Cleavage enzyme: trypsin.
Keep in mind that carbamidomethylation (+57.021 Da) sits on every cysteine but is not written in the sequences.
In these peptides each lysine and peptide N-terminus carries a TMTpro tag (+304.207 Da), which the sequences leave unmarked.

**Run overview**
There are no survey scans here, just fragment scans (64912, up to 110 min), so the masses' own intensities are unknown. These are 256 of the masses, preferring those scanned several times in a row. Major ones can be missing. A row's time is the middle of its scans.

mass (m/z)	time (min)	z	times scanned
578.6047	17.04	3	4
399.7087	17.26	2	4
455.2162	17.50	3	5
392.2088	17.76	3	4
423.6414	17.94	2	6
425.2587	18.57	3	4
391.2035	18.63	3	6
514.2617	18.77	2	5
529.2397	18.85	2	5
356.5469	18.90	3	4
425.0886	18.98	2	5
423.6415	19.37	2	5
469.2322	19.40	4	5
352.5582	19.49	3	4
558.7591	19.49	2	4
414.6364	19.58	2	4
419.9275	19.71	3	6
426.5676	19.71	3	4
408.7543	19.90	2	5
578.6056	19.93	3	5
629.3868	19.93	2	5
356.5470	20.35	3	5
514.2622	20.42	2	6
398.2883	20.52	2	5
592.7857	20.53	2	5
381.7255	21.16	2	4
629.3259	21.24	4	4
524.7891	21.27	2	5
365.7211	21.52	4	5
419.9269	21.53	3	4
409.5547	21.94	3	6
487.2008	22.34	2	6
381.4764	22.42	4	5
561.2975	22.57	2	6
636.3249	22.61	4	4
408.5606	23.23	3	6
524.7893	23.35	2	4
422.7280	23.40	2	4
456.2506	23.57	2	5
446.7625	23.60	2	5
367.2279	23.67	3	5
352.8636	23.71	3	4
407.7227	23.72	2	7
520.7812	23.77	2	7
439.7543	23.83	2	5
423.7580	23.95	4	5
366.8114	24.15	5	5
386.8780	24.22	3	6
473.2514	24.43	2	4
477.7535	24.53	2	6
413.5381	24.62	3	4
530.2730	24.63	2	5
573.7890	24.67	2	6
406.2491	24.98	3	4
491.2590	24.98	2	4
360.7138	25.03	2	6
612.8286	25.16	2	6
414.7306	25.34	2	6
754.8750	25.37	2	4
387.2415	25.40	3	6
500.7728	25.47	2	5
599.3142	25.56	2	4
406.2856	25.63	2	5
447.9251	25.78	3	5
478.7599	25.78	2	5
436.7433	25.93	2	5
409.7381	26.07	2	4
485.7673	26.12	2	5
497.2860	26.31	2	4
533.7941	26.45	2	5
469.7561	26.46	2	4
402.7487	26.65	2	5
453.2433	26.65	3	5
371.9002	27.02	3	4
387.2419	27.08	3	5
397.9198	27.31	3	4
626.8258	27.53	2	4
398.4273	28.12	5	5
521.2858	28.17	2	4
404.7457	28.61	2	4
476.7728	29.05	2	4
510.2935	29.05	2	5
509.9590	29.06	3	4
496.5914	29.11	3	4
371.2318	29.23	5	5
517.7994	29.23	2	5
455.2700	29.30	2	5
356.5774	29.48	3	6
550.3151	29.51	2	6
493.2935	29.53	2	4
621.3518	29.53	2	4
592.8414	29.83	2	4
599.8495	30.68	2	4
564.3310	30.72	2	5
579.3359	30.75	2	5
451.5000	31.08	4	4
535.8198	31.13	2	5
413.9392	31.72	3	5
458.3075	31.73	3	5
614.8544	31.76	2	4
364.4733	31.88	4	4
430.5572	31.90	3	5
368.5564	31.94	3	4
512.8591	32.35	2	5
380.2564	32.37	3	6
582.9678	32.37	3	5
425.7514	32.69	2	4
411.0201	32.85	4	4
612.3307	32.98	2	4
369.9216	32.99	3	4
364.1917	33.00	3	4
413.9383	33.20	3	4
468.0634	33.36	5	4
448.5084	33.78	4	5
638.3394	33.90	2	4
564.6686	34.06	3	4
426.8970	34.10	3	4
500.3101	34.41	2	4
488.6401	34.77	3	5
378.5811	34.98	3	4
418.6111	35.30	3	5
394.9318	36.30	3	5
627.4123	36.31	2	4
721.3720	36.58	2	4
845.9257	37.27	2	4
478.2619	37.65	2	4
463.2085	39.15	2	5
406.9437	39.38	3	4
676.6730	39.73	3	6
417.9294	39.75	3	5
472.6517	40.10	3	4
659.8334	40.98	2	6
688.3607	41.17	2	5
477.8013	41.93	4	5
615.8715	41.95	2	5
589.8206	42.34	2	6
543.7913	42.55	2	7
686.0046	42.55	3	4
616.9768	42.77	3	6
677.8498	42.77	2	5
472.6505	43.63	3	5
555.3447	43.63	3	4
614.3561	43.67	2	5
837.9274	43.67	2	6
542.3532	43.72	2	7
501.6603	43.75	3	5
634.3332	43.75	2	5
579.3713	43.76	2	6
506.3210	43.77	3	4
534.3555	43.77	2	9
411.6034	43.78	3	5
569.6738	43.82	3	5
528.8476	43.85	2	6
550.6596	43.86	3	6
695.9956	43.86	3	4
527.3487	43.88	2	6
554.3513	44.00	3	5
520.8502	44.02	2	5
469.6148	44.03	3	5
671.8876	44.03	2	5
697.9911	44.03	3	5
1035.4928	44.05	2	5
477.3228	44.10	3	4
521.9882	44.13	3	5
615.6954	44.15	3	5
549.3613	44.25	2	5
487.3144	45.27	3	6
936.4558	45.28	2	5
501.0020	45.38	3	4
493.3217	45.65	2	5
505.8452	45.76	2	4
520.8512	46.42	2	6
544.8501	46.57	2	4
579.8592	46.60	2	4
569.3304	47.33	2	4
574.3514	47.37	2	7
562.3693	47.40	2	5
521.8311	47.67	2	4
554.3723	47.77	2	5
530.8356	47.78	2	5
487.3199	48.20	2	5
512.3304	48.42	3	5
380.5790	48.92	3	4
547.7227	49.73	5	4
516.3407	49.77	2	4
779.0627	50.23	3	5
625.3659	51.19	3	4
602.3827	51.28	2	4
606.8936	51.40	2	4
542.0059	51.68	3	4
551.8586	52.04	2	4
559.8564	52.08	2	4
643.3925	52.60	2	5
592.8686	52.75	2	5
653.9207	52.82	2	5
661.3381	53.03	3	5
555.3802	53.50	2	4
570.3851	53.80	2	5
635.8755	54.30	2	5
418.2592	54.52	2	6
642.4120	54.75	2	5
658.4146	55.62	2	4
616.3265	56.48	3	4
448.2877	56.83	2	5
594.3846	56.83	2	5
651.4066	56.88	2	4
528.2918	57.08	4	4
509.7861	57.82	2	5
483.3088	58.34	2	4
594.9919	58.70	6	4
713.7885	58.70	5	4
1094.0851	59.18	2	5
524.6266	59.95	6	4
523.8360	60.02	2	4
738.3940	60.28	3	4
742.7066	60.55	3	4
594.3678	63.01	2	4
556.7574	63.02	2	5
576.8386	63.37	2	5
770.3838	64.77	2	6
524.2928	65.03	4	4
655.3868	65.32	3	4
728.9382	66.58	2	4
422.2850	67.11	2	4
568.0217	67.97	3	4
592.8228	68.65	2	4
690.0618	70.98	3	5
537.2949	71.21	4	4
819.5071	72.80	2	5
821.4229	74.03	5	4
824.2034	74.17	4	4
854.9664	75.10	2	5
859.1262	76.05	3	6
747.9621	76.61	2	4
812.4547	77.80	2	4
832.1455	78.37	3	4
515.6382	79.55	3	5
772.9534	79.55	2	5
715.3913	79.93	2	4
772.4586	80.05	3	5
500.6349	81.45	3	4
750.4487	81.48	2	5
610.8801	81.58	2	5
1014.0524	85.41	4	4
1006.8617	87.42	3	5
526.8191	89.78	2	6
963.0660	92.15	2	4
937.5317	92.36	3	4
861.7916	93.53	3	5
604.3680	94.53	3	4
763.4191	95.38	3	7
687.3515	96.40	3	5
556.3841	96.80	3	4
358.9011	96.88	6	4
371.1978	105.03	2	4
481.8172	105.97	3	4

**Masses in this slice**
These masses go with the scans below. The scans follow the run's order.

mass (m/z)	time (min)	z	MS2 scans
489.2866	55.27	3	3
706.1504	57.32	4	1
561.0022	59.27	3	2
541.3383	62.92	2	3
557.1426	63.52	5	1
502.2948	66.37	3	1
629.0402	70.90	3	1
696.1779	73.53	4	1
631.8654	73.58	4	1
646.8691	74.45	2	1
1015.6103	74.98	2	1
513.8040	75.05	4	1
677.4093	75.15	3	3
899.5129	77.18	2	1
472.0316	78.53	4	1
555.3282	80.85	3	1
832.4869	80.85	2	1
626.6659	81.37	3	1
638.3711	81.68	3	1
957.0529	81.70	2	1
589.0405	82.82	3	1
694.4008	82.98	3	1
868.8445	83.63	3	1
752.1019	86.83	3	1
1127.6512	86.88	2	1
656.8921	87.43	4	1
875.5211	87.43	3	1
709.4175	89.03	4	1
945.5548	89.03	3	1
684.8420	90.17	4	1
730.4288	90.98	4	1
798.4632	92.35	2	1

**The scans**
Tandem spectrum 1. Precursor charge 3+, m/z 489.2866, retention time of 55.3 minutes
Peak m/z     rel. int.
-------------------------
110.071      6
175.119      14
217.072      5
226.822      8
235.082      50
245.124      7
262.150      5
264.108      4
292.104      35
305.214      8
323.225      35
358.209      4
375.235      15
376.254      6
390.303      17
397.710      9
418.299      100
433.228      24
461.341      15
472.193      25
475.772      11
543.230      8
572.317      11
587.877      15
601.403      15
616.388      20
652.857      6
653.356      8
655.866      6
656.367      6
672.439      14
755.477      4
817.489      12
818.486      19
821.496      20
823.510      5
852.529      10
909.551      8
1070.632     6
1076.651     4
Identified fragments: 175.119 -> y1, 262.150 -> y2, 375.235 -> y3, 601.403 -> y5, 672.439 -> y6, 397.710 -> b5^2+, 433.228 -> b6^2+, 245.124 -> y2-NH3, 358.209 -> y3-NH3, 755.477 -> y7-H2O, 852.529 -> y8-H2O, 909.551 -> y9-H2O, 110.071 -> imm(H), 305.214 -> whole tag
Top candidate: HN[Ammonia-loss]GPTALILSR 0.70

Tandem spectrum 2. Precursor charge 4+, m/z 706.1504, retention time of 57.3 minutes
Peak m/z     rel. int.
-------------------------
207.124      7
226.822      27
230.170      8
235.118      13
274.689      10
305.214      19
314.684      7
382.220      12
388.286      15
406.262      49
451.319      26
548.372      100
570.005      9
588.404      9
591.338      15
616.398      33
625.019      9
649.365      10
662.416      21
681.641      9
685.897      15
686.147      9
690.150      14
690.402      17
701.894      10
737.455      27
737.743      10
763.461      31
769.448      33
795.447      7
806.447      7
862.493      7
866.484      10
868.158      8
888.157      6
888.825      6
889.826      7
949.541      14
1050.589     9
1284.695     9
Identified fragments: 451.319 -> y1, 548.372 -> y2, 274.689 -> y2^2+, 662.416 -> y3, 763.461 -> y4, 949.541 -> y5, 1050.589 -> y6, 1284.695 -> y8, 406.262 -> b1, 616.398 -> b3, 769.448 -> b8^2+, 591.338 -> b10^3+, 625.019 -> b11^3+, 588.404 -> a3, 690.150 -> precursor-CH4SO^4+, 701.894 -> precursor-NH3^4+, 207.124 -> int PH-CO, 235.118 -> int PH, 305.214 -> whole tag, 690.402 -> precursor-CH4SO^4+ isotope
Top candidate: TPIM[Oxidation]VNEKPHTWTNPK 0.99

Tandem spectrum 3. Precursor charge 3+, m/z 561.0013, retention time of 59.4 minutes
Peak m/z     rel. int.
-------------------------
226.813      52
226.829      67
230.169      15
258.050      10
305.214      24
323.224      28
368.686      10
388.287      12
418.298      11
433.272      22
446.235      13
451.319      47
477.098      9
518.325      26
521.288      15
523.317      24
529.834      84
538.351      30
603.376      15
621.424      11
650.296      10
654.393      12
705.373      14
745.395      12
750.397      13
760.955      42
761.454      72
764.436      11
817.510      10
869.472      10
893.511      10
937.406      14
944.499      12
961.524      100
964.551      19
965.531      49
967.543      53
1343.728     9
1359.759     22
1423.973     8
Identified fragments: no ion series assigned
Top candidate: unassigned

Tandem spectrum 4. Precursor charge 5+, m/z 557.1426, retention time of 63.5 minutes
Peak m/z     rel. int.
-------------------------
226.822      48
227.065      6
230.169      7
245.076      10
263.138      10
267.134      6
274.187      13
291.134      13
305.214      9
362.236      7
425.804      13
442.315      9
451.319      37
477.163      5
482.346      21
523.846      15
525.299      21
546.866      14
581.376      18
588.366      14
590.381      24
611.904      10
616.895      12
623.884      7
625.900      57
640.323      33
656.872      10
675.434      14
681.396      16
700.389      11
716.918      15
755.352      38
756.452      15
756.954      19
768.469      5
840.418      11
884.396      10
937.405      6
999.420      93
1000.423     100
Identified fragments: 451.319 -> y1, 442.315 -> y2^2+, 523.846 -> y3^2+, 588.366 -> y4^2+, 623.884 -> y5^2+, 681.396 -> y6^2+, 716.918 -> y7^2+, 425.804 -> b2^2+, 482.346 -> b3^2+, 546.866 -> b4^2+, 590.381 -> b5^2+, 625.900 -> b6^2+, 675.434 -> b7^2+, 768.469 -> b9^2+, 581.376 -> b5-H2O^2+, 616.895 -> b6-H2O^2+, 305.214 -> whole tag
Top candidate: KLIESAVAN[Deamidated]AEYKK 0.99

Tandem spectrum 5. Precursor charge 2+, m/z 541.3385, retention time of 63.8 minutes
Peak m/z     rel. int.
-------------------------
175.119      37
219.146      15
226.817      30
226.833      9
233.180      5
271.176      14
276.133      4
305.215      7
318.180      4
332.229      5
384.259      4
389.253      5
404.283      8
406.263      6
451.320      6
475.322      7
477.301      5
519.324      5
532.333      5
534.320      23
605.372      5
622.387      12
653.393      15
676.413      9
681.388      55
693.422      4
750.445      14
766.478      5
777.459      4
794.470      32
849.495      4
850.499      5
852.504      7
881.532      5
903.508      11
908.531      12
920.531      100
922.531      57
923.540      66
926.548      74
Identified fragments: 175.119 -> y1, 605.372 -> y5, 676.413 -> y6, 406.263 -> b1, 477.301 -> b2, 534.320 -> b3, 681.388 -> b4, 794.470 -> b5, 271.176 -> y2-NH3, 384.259 -> y3-NH3, 653.393 -> a4, 766.478 -> a5, 532.333 -> precursor-H2O^2+, 276.133 -> int AGF, 318.180 -> int GFI, 305.215 -> whole tag
Top candidate: TAGFILR 0.99

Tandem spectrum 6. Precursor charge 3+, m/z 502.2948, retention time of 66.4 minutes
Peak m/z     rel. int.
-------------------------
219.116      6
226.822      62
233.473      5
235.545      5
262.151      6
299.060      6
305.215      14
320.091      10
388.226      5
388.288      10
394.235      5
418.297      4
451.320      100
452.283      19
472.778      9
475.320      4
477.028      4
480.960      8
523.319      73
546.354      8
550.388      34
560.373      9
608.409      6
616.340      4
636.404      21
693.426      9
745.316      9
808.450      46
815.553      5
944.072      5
Identified fragments: 451.320 -> y1, 550.388 -> y2, 452.283 -> b1, 523.319 -> b2, 636.404 -> b3, 693.426 -> b4, 808.450 -> b5, 608.409 -> a3, 480.960 -> precursor-CH4SO^3+, 320.091 -> int GDM[Oxidation], 305.215 -> whole tag
Top candidate: FAIGDM[Oxidation]VK 0.99

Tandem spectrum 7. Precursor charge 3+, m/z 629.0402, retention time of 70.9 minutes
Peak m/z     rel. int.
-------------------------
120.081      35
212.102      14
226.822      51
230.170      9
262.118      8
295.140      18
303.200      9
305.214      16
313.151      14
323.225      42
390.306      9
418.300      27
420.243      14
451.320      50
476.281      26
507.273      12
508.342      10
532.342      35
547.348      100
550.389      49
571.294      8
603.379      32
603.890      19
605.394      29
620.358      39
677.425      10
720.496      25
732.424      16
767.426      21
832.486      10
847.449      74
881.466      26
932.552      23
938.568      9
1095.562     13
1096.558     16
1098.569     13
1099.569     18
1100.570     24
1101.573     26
Identified fragments: 451.320 -> y1, 550.389 -> y2, 720.496 -> y4, 507.273 -> b2, 620.358 -> b3, 767.426 -> b4, 881.466 -> b5, 120.081 -> imm(F), 305.214 -> whole tag
Top candidate: SDLFNVNAGIVK 0.98

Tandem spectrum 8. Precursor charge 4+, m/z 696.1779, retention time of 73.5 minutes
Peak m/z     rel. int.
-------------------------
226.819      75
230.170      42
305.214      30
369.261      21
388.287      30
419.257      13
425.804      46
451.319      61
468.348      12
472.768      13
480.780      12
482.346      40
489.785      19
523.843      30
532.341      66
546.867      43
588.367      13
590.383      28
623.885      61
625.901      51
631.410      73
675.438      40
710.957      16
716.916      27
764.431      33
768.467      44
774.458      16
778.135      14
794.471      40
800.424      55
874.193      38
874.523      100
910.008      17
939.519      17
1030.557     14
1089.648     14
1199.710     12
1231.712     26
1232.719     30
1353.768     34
Same neutral mass as scan 4, at another charge, but 10 min later. Shared peaks include that scan's b6^2+, b7^2+, b9^2+, y1, y3^2+, y4^2+, y5^2+ and y7^2+.
Identified fragments: 451.319 -> y1, 523.843 -> y3^2+, 588.367 -> y4^2+, 623.885 -> y5^2+, 716.916 -> y7^2+, 910.008 -> y11^2+, 369.261 -> b1^2+, 425.804 -> b2^2+, 482.346 -> b3^2+, 546.867 -> b4^2+, 590.383 -> b5^2+, 625.901 -> b6^2+, 675.438 -> b7^2+, 710.957 -> b8^2+, 768.467 -> b9^2+, 305.214 -> whole tag
Top candidate: KLIESAVAN[Deamidated]AEYKK 0.99

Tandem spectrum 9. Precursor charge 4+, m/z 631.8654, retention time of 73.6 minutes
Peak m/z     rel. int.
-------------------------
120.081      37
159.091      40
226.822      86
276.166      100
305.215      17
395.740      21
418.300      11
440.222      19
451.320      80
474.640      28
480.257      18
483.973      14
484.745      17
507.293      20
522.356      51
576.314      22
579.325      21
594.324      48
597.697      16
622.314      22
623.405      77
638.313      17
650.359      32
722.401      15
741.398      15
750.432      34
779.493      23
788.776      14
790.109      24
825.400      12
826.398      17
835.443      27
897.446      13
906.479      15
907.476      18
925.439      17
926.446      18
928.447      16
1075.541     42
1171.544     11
Identified fragments: no ion series assigned
Top candidate: no reliable match
Seems to contain ions of: MASFSSAANAAVAAYR (3+), giving 480.257 -> y4, 507.293 -> b2, 579.325 -> y5, 594.324 -> b3, 650.359 -> y6, 835.443 -> y8, 906.479 -> y9

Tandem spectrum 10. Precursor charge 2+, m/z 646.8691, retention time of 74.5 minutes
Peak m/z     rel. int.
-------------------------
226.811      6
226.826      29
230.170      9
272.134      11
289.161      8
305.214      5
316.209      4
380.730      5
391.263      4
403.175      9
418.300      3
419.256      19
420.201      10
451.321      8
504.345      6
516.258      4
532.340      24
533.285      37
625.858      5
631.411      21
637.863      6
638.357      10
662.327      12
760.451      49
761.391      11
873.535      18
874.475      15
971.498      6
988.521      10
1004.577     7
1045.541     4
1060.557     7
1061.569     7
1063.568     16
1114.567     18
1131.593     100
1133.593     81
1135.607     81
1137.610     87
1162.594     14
Identified fragments: 289.161 -> y3, 420.201 -> y4, 533.285 -> y5, 662.327 -> y6, 761.391 -> y7, 874.475 -> y8, 419.256 -> b1, 532.340 -> b2, 631.411 -> b3, 760.451 -> b4, 873.535 -> b5, 1004.577 -> b6, 272.134 -> y3-NH3, 403.175 -> y4-NH3, 516.258 -> y5-NH3, 391.263 -> a1, 504.345 -> a2, 637.863 -> precursor-H2O^2+, 638.357 -> precursor-NH3^2+, 305.214 -> whole tag
Top candidate: NLVELMGGR 0.99

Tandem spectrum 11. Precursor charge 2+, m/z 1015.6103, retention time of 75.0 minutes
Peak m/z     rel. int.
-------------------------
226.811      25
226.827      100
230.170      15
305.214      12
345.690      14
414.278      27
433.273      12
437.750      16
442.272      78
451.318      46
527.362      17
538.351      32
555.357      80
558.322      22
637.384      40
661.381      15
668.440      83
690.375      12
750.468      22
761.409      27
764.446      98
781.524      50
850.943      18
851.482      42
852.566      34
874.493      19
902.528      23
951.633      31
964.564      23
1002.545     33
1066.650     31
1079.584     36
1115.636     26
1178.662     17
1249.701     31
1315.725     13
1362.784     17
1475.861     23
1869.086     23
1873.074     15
Identified fragments: 451.318 -> y1, 538.351 -> y2, 764.446 -> y4, 851.482 -> y5, 964.564 -> y6, 1079.584 -> y7, 1178.662 -> y8, 1249.701 -> y9, 1362.784 -> y10, 1475.861 -> y11, 442.272 -> b1, 555.357 -> b2, 668.440 -> b3, 781.524 -> b4, 852.566 -> b5, 951.633 -> b6, 1066.650 -> b7, 414.278 -> a1, 527.362 -> a2, 305.214 -> whole tag
Top candidate: HILIAVDLSPESK 0.99

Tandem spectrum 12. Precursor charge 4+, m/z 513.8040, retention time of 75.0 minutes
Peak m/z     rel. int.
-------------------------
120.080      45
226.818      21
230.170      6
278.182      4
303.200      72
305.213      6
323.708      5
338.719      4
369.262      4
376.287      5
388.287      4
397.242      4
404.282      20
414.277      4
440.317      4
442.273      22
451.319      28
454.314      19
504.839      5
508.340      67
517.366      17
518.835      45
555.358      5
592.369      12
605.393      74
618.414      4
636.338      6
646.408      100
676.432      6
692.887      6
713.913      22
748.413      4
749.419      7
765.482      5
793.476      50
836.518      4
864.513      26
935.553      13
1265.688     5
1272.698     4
Identified fragments: 451.319 -> y1, 636.338 -> y9^2+, 692.887 -> y10^2+, 749.419 -> y11^2+, 442.273 -> b1, 555.358 -> b2, 278.182 -> b2^2+, 592.369 -> b8-H2O^2+, 414.277 -> a1, 305.213 -> whole tag
Top candidate: HILIAVDLSPESK plus a sodium ion in place of a proton (+21.982 Da), site not determined 0.30

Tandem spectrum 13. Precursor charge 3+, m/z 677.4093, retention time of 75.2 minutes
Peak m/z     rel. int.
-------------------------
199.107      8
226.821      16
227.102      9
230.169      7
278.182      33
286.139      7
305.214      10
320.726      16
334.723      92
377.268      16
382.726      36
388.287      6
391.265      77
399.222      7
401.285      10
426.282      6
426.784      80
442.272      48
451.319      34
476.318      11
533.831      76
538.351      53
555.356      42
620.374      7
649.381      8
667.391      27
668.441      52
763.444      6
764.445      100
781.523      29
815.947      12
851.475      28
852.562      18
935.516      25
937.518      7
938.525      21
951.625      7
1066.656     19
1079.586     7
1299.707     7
Same neutral mass as scan 11, at another charge and at about the same time. Shared peaks include that scan's b5, b6, b7, y1, y2, y4, y5 and y7.
Identified fragments: 451.319 -> y1, 538.351 -> y2, 667.391 -> y3, 764.445 -> y4, 382.726 -> y4^2+, 851.475 -> y5, 1079.586 -> y7, 442.272 -> b1, 555.356 -> b2, 278.182 -> b2^2+, 668.441 -> b3, 334.723 -> b3^2+, 781.523 -> b4, 391.265 -> b4^2+, 852.562 -> b5, 426.784 -> b5^2+, 951.625 -> b6, 476.318 -> b6^2+, 1066.656 -> b7, 533.831 -> b7^2+, 649.381 -> y3-H2O, 199.107 -> int PE-CO, 227.102 -> int PE, 286.139 -> int AVD, 399.222 -> int IAVD, 305.214 -> whole tag
Top candidate: HILIAVDLSPESK 0.99

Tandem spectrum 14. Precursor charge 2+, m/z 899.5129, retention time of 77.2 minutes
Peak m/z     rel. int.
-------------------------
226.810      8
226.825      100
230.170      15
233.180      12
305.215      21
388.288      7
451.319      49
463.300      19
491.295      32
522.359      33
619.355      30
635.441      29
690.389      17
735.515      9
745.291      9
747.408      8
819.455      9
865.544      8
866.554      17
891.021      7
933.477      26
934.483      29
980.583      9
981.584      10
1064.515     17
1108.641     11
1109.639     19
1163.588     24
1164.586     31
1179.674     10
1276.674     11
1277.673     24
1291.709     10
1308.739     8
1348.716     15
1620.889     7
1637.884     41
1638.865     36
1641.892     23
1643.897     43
Identified fragments: 451.319 -> y1, 522.359 -> y2, 635.441 -> y3, 865.544 -> y5, 980.583 -> y6, 1108.641 -> y8, 1179.674 -> y9, 491.295 -> b1, 619.355 -> b2, 690.389 -> b3, 747.408 -> b4, 933.477 -> b6, 1064.515 -> b7, 1163.588 -> b8, 1276.674 -> b9, 463.300 -> a1, 305.215 -> whole tag, 934.483 -> b6 isotope, 981.584 -> y6 isotope, 1164.586 -> b8 isotope
Top candidate: WQAGADMVLAK 0.99

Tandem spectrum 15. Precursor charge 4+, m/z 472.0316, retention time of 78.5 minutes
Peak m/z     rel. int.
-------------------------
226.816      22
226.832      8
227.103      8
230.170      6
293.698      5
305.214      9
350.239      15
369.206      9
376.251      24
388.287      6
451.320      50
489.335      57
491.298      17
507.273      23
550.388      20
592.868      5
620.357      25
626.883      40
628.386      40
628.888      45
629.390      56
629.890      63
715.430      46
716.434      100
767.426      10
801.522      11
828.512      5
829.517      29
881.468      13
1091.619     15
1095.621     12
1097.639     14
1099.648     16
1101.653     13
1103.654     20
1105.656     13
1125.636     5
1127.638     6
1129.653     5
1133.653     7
Same neutral mass as scan 7, at another charge, but 8 min later. Recurring here: scan 7's b2, b3, b4, b5, y1 and y2.
Identified fragments: 451.320 -> y1, 550.388 -> y2, 507.273 -> b2, 620.357 -> b3, 767.426 -> b4, 881.468 -> b5, 1101.653 -> y8-NH3, 305.214 -> whole tag
Top candidate: SDLFNVNAGIVK 0.99

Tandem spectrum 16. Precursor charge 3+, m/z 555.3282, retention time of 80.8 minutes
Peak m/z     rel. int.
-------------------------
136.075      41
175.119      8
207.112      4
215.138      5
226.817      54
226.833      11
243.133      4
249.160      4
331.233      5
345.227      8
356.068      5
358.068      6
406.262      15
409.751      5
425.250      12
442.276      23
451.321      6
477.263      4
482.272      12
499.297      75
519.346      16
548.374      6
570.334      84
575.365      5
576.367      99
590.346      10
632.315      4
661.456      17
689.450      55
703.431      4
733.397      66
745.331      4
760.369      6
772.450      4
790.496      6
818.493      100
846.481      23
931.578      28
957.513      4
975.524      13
Identified fragments: 175.119 -> y1, 345.227 -> y3, 442.276 -> y4, 499.297 -> y5, 570.334 -> y6, 733.397 -> y7, 846.481 -> y8, 975.524 -> y9, 406.262 -> b1, 519.346 -> b2, 576.367 -> b3, 689.450 -> b4, 818.493 -> b5, 931.578 -> b6, 425.250 -> y4-NH3, 482.272 -> y5-NH3, 957.513 -> y9-H2O, 548.374 -> a3, 661.456 -> a4, 790.496 -> a5, 215.138 -> int IE-CO, 243.133 -> int IE, 136.075 -> imm(Y)
Top candidate: TLGIELYAGPGLR 0.99

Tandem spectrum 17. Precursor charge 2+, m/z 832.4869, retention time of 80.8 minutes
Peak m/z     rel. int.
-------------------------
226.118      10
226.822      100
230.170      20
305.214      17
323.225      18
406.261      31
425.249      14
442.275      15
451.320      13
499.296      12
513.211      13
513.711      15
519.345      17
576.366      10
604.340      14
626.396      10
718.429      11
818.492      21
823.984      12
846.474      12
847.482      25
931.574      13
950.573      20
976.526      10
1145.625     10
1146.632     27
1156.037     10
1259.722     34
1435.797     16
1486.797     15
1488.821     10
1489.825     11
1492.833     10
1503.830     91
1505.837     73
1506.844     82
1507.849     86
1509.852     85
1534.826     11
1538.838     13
Same neutral mass as scan 16, in a different charge state and at about the same time. Recurring here: that scan's b1, b2, b3, b5, b6, y4, y5 and y8.
Identified fragments: 442.275 -> y4, 499.296 -> y5, 846.474 -> y8, 1145.625 -> y11, 406.261 -> b1, 519.345 -> b2, 576.366 -> b3, 818.492 -> b5, 931.574 -> b6, 425.249 -> y4-NH3, 305.214 -> whole tag
Top candidate: TLGIELYAGPGLR 0.99

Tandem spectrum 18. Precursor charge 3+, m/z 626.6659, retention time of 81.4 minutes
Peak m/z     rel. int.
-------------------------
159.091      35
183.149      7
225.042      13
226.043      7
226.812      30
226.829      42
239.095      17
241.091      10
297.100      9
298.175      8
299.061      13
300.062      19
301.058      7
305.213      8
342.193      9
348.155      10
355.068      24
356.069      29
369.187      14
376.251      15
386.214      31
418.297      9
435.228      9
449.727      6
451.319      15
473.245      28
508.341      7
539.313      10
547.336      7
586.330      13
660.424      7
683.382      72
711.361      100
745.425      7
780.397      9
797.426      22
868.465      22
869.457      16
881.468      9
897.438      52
Identified fragments: 386.214 -> y4, 473.245 -> y5, 586.330 -> y6, 683.382 -> y7, 342.193 -> y7^2+, 797.426 -> y8, 868.465 -> y9, 376.251 -> b1, 539.313 -> b2, 711.361 -> b4, 897.438 -> b5, 369.187 -> y4-NH3, 780.397 -> y8-NH3, 298.175 -> int PLS, 159.091 -> imm(W), 305.213 -> whole tag
Top candidate: AYGDWLANPLSPGGR 0.99

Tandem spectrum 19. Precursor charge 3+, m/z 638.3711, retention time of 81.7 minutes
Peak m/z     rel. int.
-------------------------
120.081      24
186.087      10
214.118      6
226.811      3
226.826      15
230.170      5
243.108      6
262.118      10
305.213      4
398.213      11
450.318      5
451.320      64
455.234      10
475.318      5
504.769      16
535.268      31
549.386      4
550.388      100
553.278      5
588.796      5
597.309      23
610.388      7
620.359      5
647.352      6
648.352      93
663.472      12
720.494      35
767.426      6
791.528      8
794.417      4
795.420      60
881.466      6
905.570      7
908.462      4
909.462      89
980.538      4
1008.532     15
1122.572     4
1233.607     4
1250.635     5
Relative to scan 7, the neutral mass is about 27.99 Da heavier. Recurring here: that scan's y1, y2 and y4. Shifted by that mass: that scan's b2 to 535.268, b3 to 648.352, b4 to 795.420, b5 to 909.462.
Identified fragments: 451.320 -> y1, 550.388 -> y2, 663.472 -> y3, 720.494 -> y4, 791.528 -> y5, 905.570 -> y6, 535.268 -> b2, 648.352 -> b3, 795.420 -> b4, 909.462 -> b5, 1008.532 -> b6, 1122.572 -> b7, 1250.635 -> b9, 1233.607 -> b9-NH3, 620.359 -> a3, 767.426 -> a4, 881.466 -> a5, 980.538 -> a6, 186.087 -> int NA, 214.118 -> int NV, 243.108 -> int NAG, 262.118 -> int FN, 120.081 -> imm(F), 305.213 -> whole tag
Top candidate: S[Formyl]DLFNVNAGIVK 0.90

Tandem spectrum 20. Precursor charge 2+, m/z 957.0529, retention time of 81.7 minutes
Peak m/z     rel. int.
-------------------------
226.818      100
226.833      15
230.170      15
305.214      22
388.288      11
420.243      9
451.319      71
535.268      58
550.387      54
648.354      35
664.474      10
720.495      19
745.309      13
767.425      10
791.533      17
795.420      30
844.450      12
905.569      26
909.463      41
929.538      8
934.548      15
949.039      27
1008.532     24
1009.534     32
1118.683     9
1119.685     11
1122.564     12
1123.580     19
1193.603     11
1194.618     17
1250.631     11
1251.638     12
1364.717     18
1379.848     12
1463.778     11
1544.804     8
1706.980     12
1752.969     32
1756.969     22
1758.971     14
The same neutral mass as scan 19, in a different charge state and at about the same time. Recurring here: scan 19's b6, b7, b9, y1, y2, y4, y5 and y6.
Identified fragments: 451.319 -> y1, 550.387 -> y2, 720.495 -> y4, 791.533 -> y5, 905.569 -> y6, 1118.683 -> y8, 420.243 -> b1, 535.268 -> b2, 648.354 -> b3, 795.420 -> b4, 909.463 -> b5, 1008.532 -> b6, 1122.564 -> b7, 1193.603 -> b8, 1250.631 -> b9, 767.425 -> a4, 305.214 -> whole tag, 1119.685 -> y8 isotope, 1251.638 -> b9 isotope
Top candidate: S[Formyl]DLFNVNAGIVK 0.90

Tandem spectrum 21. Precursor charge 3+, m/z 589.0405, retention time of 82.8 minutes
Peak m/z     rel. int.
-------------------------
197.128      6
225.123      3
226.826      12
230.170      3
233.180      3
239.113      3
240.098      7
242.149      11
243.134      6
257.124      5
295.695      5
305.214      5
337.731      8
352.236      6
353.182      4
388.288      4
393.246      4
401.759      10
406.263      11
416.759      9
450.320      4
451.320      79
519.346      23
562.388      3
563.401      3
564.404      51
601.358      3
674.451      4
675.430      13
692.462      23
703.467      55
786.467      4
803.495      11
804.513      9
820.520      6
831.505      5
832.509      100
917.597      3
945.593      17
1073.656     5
Identified fragments: 451.320 -> y1, 564.404 -> y2, 692.462 -> y3, 820.520 -> y4, 406.263 -> b1, 519.346 -> b2, 703.467 -> b4, 832.509 -> b5, 945.593 -> b6, 1073.656 -> b7, 674.451 -> y3-H2O, 675.430 -> y3-NH3, 803.495 -> y4-NH3, 562.388 -> a3, 804.513 -> a5, 917.597 -> a6, 225.123 -> int LE-H2O, 242.149 -> int LQ, 243.134 -> int LE, 257.124 -> int QQ, 305.214 -> whole tag
Top candidate: TIALELQQLK 0.99

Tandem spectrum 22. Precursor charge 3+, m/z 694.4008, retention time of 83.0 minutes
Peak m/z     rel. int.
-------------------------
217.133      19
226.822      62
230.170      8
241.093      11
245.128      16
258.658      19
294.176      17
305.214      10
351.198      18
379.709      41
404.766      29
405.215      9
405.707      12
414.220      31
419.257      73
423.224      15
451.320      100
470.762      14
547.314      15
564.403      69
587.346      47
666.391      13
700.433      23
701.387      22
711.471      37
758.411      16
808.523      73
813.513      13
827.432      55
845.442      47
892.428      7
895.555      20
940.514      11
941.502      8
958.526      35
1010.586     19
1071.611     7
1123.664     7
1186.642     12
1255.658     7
Identified fragments: 451.320 -> y1, 564.403 -> y2, 711.471 -> y3, 808.523 -> y4, 404.766 -> y4^2+, 895.555 -> y5, 1010.586 -> y6, 1123.664 -> y7, 419.257 -> b1, 587.346 -> b3, 701.387 -> b4, 758.411 -> b5, 845.442 -> b6, 958.526 -> b7, 1071.611 -> b8, 1186.642 -> b9, 827.432 -> b6-H2O, 940.514 -> b7-H2O, 941.502 -> b7-NH3, 1255.658 -> b10-H2O, 217.133 -> int PF-CO, 245.128 -> int PF, 305.214 -> whole tag
Top candidate: NPANGSLLDSPFLK 0.99

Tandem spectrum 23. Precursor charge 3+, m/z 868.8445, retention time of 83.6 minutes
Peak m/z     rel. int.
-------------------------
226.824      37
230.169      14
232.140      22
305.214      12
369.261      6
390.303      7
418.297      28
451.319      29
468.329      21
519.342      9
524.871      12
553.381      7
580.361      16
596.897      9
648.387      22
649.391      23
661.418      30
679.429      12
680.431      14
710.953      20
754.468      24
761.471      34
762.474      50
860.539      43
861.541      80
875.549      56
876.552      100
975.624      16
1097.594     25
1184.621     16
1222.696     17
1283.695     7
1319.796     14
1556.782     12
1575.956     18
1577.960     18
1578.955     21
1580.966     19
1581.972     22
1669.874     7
Identified fragments: 232.140 -> y2, 1097.594 -> y10, 1184.621 -> y11, 1283.695 -> y12, 1556.782 -> y15, 1669.874 -> y16, 369.261 -> b1^2+, 468.329 -> b3^2+, 524.871 -> b4^2+, 553.381 -> b5^2+, 596.897 -> b6^2+, 661.418 -> b7^2+, 710.953 -> b8^2+, 754.468 -> b9^2+, 305.214 -> whole tag
Top candidate: KVVLGSEVSPIANIIEDGR 0.99

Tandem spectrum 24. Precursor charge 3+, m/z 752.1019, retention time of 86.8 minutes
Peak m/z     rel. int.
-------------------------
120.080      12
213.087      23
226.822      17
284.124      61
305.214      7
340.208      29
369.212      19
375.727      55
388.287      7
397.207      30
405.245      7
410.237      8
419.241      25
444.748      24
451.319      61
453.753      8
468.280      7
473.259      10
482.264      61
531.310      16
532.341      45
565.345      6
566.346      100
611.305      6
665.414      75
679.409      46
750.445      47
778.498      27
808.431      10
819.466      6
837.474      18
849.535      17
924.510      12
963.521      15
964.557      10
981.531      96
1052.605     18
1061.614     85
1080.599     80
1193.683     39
Identified fragments: 451.319 -> y1, 566.346 -> y2, 665.414 -> y3, 778.498 -> y4, 849.535 -> y5, 964.557 -> y6, 1061.614 -> y7, 531.310 -> y7^2+, 532.341 -> b2, 679.409 -> b3, 750.445 -> b4, 837.474 -> b5, 924.510 -> b6, 981.531 -> b7, 1080.599 -> b8, 1193.683 -> b9, 819.466 -> b5-H2O, 963.521 -> b7-H2O, 1052.605 -> a8, 213.087 -> int PD, 284.124 -> int PDA, 397.207 -> int IPDA, 611.305 -> int PDALVD, 120.080 -> imm(F), 305.214 -> whole tag
Top candidate: NIFASSGVIPDALVDK 0.99

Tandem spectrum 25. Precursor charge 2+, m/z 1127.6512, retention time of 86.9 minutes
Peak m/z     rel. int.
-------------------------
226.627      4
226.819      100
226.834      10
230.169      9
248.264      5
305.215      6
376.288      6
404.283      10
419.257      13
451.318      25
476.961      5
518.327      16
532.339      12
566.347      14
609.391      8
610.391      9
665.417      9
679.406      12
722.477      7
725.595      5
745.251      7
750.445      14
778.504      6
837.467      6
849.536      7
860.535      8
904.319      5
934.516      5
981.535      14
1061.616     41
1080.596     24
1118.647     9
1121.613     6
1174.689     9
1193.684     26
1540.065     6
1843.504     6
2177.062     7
The same neutral mass as scan 24, in a different charge state and at about the same time. Recurring here: scan 24's b8, b9, y1, y2, y3, y4, y5 and y7.
Identified fragments: 451.318 -> y1, 566.347 -> y2, 665.417 -> y3, 778.504 -> y4, 849.536 -> y5, 1061.616 -> y7, 1174.689 -> y8, 419.257 -> b1, 532.339 -> b2, 679.406 -> b3, 750.445 -> b4, 837.467 -> b5, 981.535 -> b7, 1080.596 -> b8, 1193.684 -> b9, 1118.647 -> precursor-H2O^2+, 305.215 -> whole tag
Top candidate: NIFASSGVIPDALVDK 0.99

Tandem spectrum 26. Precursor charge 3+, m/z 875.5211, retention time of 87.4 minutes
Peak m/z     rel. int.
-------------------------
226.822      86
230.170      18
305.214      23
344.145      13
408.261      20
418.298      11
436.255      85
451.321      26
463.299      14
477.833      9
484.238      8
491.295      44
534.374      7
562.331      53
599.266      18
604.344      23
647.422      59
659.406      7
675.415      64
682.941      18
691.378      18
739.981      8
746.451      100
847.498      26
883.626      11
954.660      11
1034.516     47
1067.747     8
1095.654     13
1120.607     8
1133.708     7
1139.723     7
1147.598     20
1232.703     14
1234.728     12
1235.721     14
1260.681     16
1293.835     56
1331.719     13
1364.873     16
Identified fragments: 451.321 -> y1, 883.626 -> y2, 954.660 -> y3, 477.833 -> y3^2+, 1067.747 -> y4, 534.374 -> y4^2+, 1293.835 -> y6, 647.422 -> y6^2+, 1364.873 -> y7, 682.941 -> y7^2+, 436.255 -> b1, 604.344 -> b3, 691.378 -> b4, 1034.516 -> b7, 1147.598 -> b8, 1260.681 -> b9, 1331.719 -> b10, 408.261 -> a1, 344.145 -> int LDD, 484.238 -> int PASLD, 599.266 -> int PASLDD, 305.214 -> whole tag
Top candidate: MPASLDDLLAPELAKK 0.99

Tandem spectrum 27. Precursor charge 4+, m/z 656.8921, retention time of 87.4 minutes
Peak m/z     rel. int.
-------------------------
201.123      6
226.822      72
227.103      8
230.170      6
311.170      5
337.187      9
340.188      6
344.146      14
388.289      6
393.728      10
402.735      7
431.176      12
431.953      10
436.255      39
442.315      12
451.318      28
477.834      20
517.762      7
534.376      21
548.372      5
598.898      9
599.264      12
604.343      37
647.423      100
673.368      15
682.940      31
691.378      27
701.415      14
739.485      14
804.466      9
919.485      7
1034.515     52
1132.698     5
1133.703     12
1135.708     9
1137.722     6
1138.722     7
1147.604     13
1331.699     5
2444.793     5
Same neutral mass as scan 26, at another charge and at about the same time. Shared peaks include scan 26's b4, b7, b8, y1, y3^2+, y4^2+, y6^2+ and y7^2+.
Identified fragments: 451.318 -> y1, 442.315 -> y2^2+, 477.834 -> y3^2+, 534.376 -> y4^2+, 598.898 -> y5^2+, 647.423 -> y6^2+, 431.953 -> y6^3+, 682.940 -> y7^2+, 739.485 -> y8^2+, 436.255 -> b1, 604.343 -> b3, 691.378 -> b4, 804.466 -> b5, 919.485 -> b6, 1034.515 -> b7, 1147.604 -> b8, 673.368 -> b4-H2O, 201.123 -> int SL, 227.103 -> int PE, 340.188 -> int PEL, 344.146 -> int LDD, 431.176 -> int SLDD, 599.264 -> int PASLDD
Top candidate: MPASLDDLLAPELAKK 0.99

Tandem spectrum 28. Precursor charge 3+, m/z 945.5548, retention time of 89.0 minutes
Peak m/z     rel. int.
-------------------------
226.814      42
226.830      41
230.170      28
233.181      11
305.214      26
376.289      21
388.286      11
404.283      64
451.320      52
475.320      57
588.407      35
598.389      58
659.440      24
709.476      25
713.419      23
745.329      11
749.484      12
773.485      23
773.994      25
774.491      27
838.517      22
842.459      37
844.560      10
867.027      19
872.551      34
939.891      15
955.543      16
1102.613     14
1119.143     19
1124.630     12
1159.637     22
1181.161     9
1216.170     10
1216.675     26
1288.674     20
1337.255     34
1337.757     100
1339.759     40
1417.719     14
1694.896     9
Identified fragments: 451.320 -> y1, 598.389 -> y2, 713.419 -> y3, 842.459 -> y4, 955.543 -> y5, 1102.613 -> y6, 1159.637 -> y7, 1288.674 -> y8, 1417.719 -> y9, 404.283 -> b1, 475.320 -> b2, 588.407 -> b3, 659.440 -> b4, 773.485 -> b5, 872.551 -> b6, 709.476 -> b8^2+, 773.994 -> b9^2+, 838.517 -> b10^2+, 867.027 -> b11^2+, 1119.143 -> b15^2+, 376.289 -> a1, 844.560 -> a6, 305.214 -> whole tag, 774.491 -> b9^2+ isotope
Top candidate: VAIANVLKEEGFIEDFK 0.99

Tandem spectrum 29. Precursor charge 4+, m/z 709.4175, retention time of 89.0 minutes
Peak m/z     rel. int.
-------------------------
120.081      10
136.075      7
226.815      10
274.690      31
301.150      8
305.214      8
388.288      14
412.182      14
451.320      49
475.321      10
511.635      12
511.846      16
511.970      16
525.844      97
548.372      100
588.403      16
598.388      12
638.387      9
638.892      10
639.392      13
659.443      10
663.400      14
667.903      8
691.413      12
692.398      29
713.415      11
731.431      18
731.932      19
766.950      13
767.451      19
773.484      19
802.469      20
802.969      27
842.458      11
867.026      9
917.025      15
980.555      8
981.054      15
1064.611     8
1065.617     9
The same neutral mass as scan 28, at another charge and at about the same time. Recurring here: that scan's b3, b4, b5, b11^2+, y1, y2, y3 and y4.
Identified fragments: 451.320 -> y1, 598.388 -> y2, 713.415 -> y3, 842.458 -> y4, 475.321 -> b2, 588.403 -> b3, 659.443 -> b4, 773.484 -> b5, 867.026 -> b11^2+, 120.081 -> imm(F), 305.214 -> whole tag
Top candidate: VAIANVLKEEGFIEDFK 0.99

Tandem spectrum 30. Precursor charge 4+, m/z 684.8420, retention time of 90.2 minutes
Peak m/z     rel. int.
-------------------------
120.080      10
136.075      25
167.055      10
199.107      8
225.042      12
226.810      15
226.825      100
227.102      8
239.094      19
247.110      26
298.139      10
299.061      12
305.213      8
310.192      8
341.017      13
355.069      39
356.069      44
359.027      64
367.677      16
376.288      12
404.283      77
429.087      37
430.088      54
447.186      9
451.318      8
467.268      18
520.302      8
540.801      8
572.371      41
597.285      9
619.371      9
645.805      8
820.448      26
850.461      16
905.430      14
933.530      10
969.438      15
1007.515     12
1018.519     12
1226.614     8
Identified fragments: 969.438 -> y8, 645.805 -> y11^2+, 597.285 -> y16^3+, 404.283 -> b1, 572.371 -> b3, 850.461 -> b5, 905.430 -> y8-CH4SO, 1018.519 -> y9-CH4SO, 1226.614 -> y11-CH4SO, 376.288 -> a1, 298.139 -> int PEA, 447.186 -> int PAYD, 136.075 -> imm(Y), 305.213 -> whole tag
Top candidate: VPAYDPEAVAEHAIGMMM[Oxidation]TLNR 0.30; alternatively VPAYDPEAVAEHAIGMM[Oxidation]MTLNR 0.30; alternatively VPAYDPEAVAEHAIGM[Oxidation]MMTLNR 0.25

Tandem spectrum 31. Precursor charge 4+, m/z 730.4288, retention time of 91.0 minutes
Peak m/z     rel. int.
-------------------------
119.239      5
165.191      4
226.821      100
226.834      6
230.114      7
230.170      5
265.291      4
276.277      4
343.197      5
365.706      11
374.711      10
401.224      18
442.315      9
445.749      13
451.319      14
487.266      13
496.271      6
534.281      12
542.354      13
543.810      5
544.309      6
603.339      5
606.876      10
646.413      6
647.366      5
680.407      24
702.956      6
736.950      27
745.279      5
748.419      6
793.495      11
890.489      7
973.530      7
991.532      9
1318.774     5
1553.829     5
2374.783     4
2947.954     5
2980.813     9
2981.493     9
Identified fragments: 451.319 -> y1, 442.315 -> y2^2+, 542.354 -> y4^2+, 606.876 -> y5^2+, 680.407 -> y6^2+, 736.950 -> y7^2+, 793.495 -> y8^2+, 534.281 -> b2, 647.366 -> b3, 748.419 -> b4, 890.489 -> b6, 991.532 -> b7, 973.530 -> b7-H2O, 343.197 -> int LTQ
Top candidate: NDITAATLTQIIFEAEKK 0.99

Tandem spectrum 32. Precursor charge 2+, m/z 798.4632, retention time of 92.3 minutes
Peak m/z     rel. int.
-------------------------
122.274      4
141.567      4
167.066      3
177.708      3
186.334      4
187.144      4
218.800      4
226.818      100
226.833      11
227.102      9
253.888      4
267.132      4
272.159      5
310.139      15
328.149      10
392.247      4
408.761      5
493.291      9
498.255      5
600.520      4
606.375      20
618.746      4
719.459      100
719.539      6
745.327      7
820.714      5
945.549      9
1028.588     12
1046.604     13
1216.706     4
Identified fragments: 267.132 -> y2, 392.247 -> b1, 493.291 -> b2, 606.375 -> b3, 719.459 -> b4, 945.549 -> b6, 1046.604 -> b7, 1216.706 -> b9, 1028.588 -> b7-H2O, 227.102 -> int PE, 272.159 -> int TIG, 310.139 -> int PET-H2O, 328.149 -> int PET, 498.255 -> int PETIG
Top candidate: STILPETIGLTF 0.99

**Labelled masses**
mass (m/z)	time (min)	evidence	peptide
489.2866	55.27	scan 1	HN[Ammonia-loss]GPTALILSR (uncertain)
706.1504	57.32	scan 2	TPIM[Oxidation]VNEKPHTWTNPK
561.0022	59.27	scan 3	no label
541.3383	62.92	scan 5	TAGFILR
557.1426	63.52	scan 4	KLIESAVAN[Deamidated]AEYKK
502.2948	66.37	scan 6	FAIGDM[Oxidation]VK
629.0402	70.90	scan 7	SDLFNVNAGIVK
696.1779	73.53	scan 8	KLIESAVAN[Deamidated]AEYKK
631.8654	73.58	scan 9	no label
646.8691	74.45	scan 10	NLVELMGGR
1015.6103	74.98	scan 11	HILIAVDLSPESK
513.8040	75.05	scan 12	HILIAVDLSPESK with a sodium ion in place of a proton (+21.982 Da) (unlocalised) (only a guess)
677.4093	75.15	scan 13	HILIAVDLSPESK
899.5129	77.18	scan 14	WQAGADMVLAK
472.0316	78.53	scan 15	SDLFNVNAGIVK
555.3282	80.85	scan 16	TLGIELYAGPGLR
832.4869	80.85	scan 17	TLGIELYAGPGLR
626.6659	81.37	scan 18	AYGDWLANPLSPGGR
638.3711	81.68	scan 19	S[Formyl]DLFNVNAGIVK
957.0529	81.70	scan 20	S[Formyl]DLFNVNAGIVK
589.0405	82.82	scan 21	TIALELQQLK
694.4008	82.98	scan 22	NPANGSLLDSPFLK
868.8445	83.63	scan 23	KVVLGSEVSPIANIIEDGR
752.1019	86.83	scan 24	NIFASSGVIPDALVDK
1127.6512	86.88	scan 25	NIFASSGVIPDALVDK
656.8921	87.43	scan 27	MPASLDDLLAPELAKK
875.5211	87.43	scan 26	MPASLDDLLAPELAKK
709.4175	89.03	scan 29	VAIANVLKEEGFIEDFK
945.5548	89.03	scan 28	VAIANVLKEEGFIEDFK
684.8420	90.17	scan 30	VPAYDPEAVAEHAIGMMM[Oxidation]TLNR (site uncertain)
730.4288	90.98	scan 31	NDITAATLTQIIFEAEKK
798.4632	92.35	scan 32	STILPETIGLTF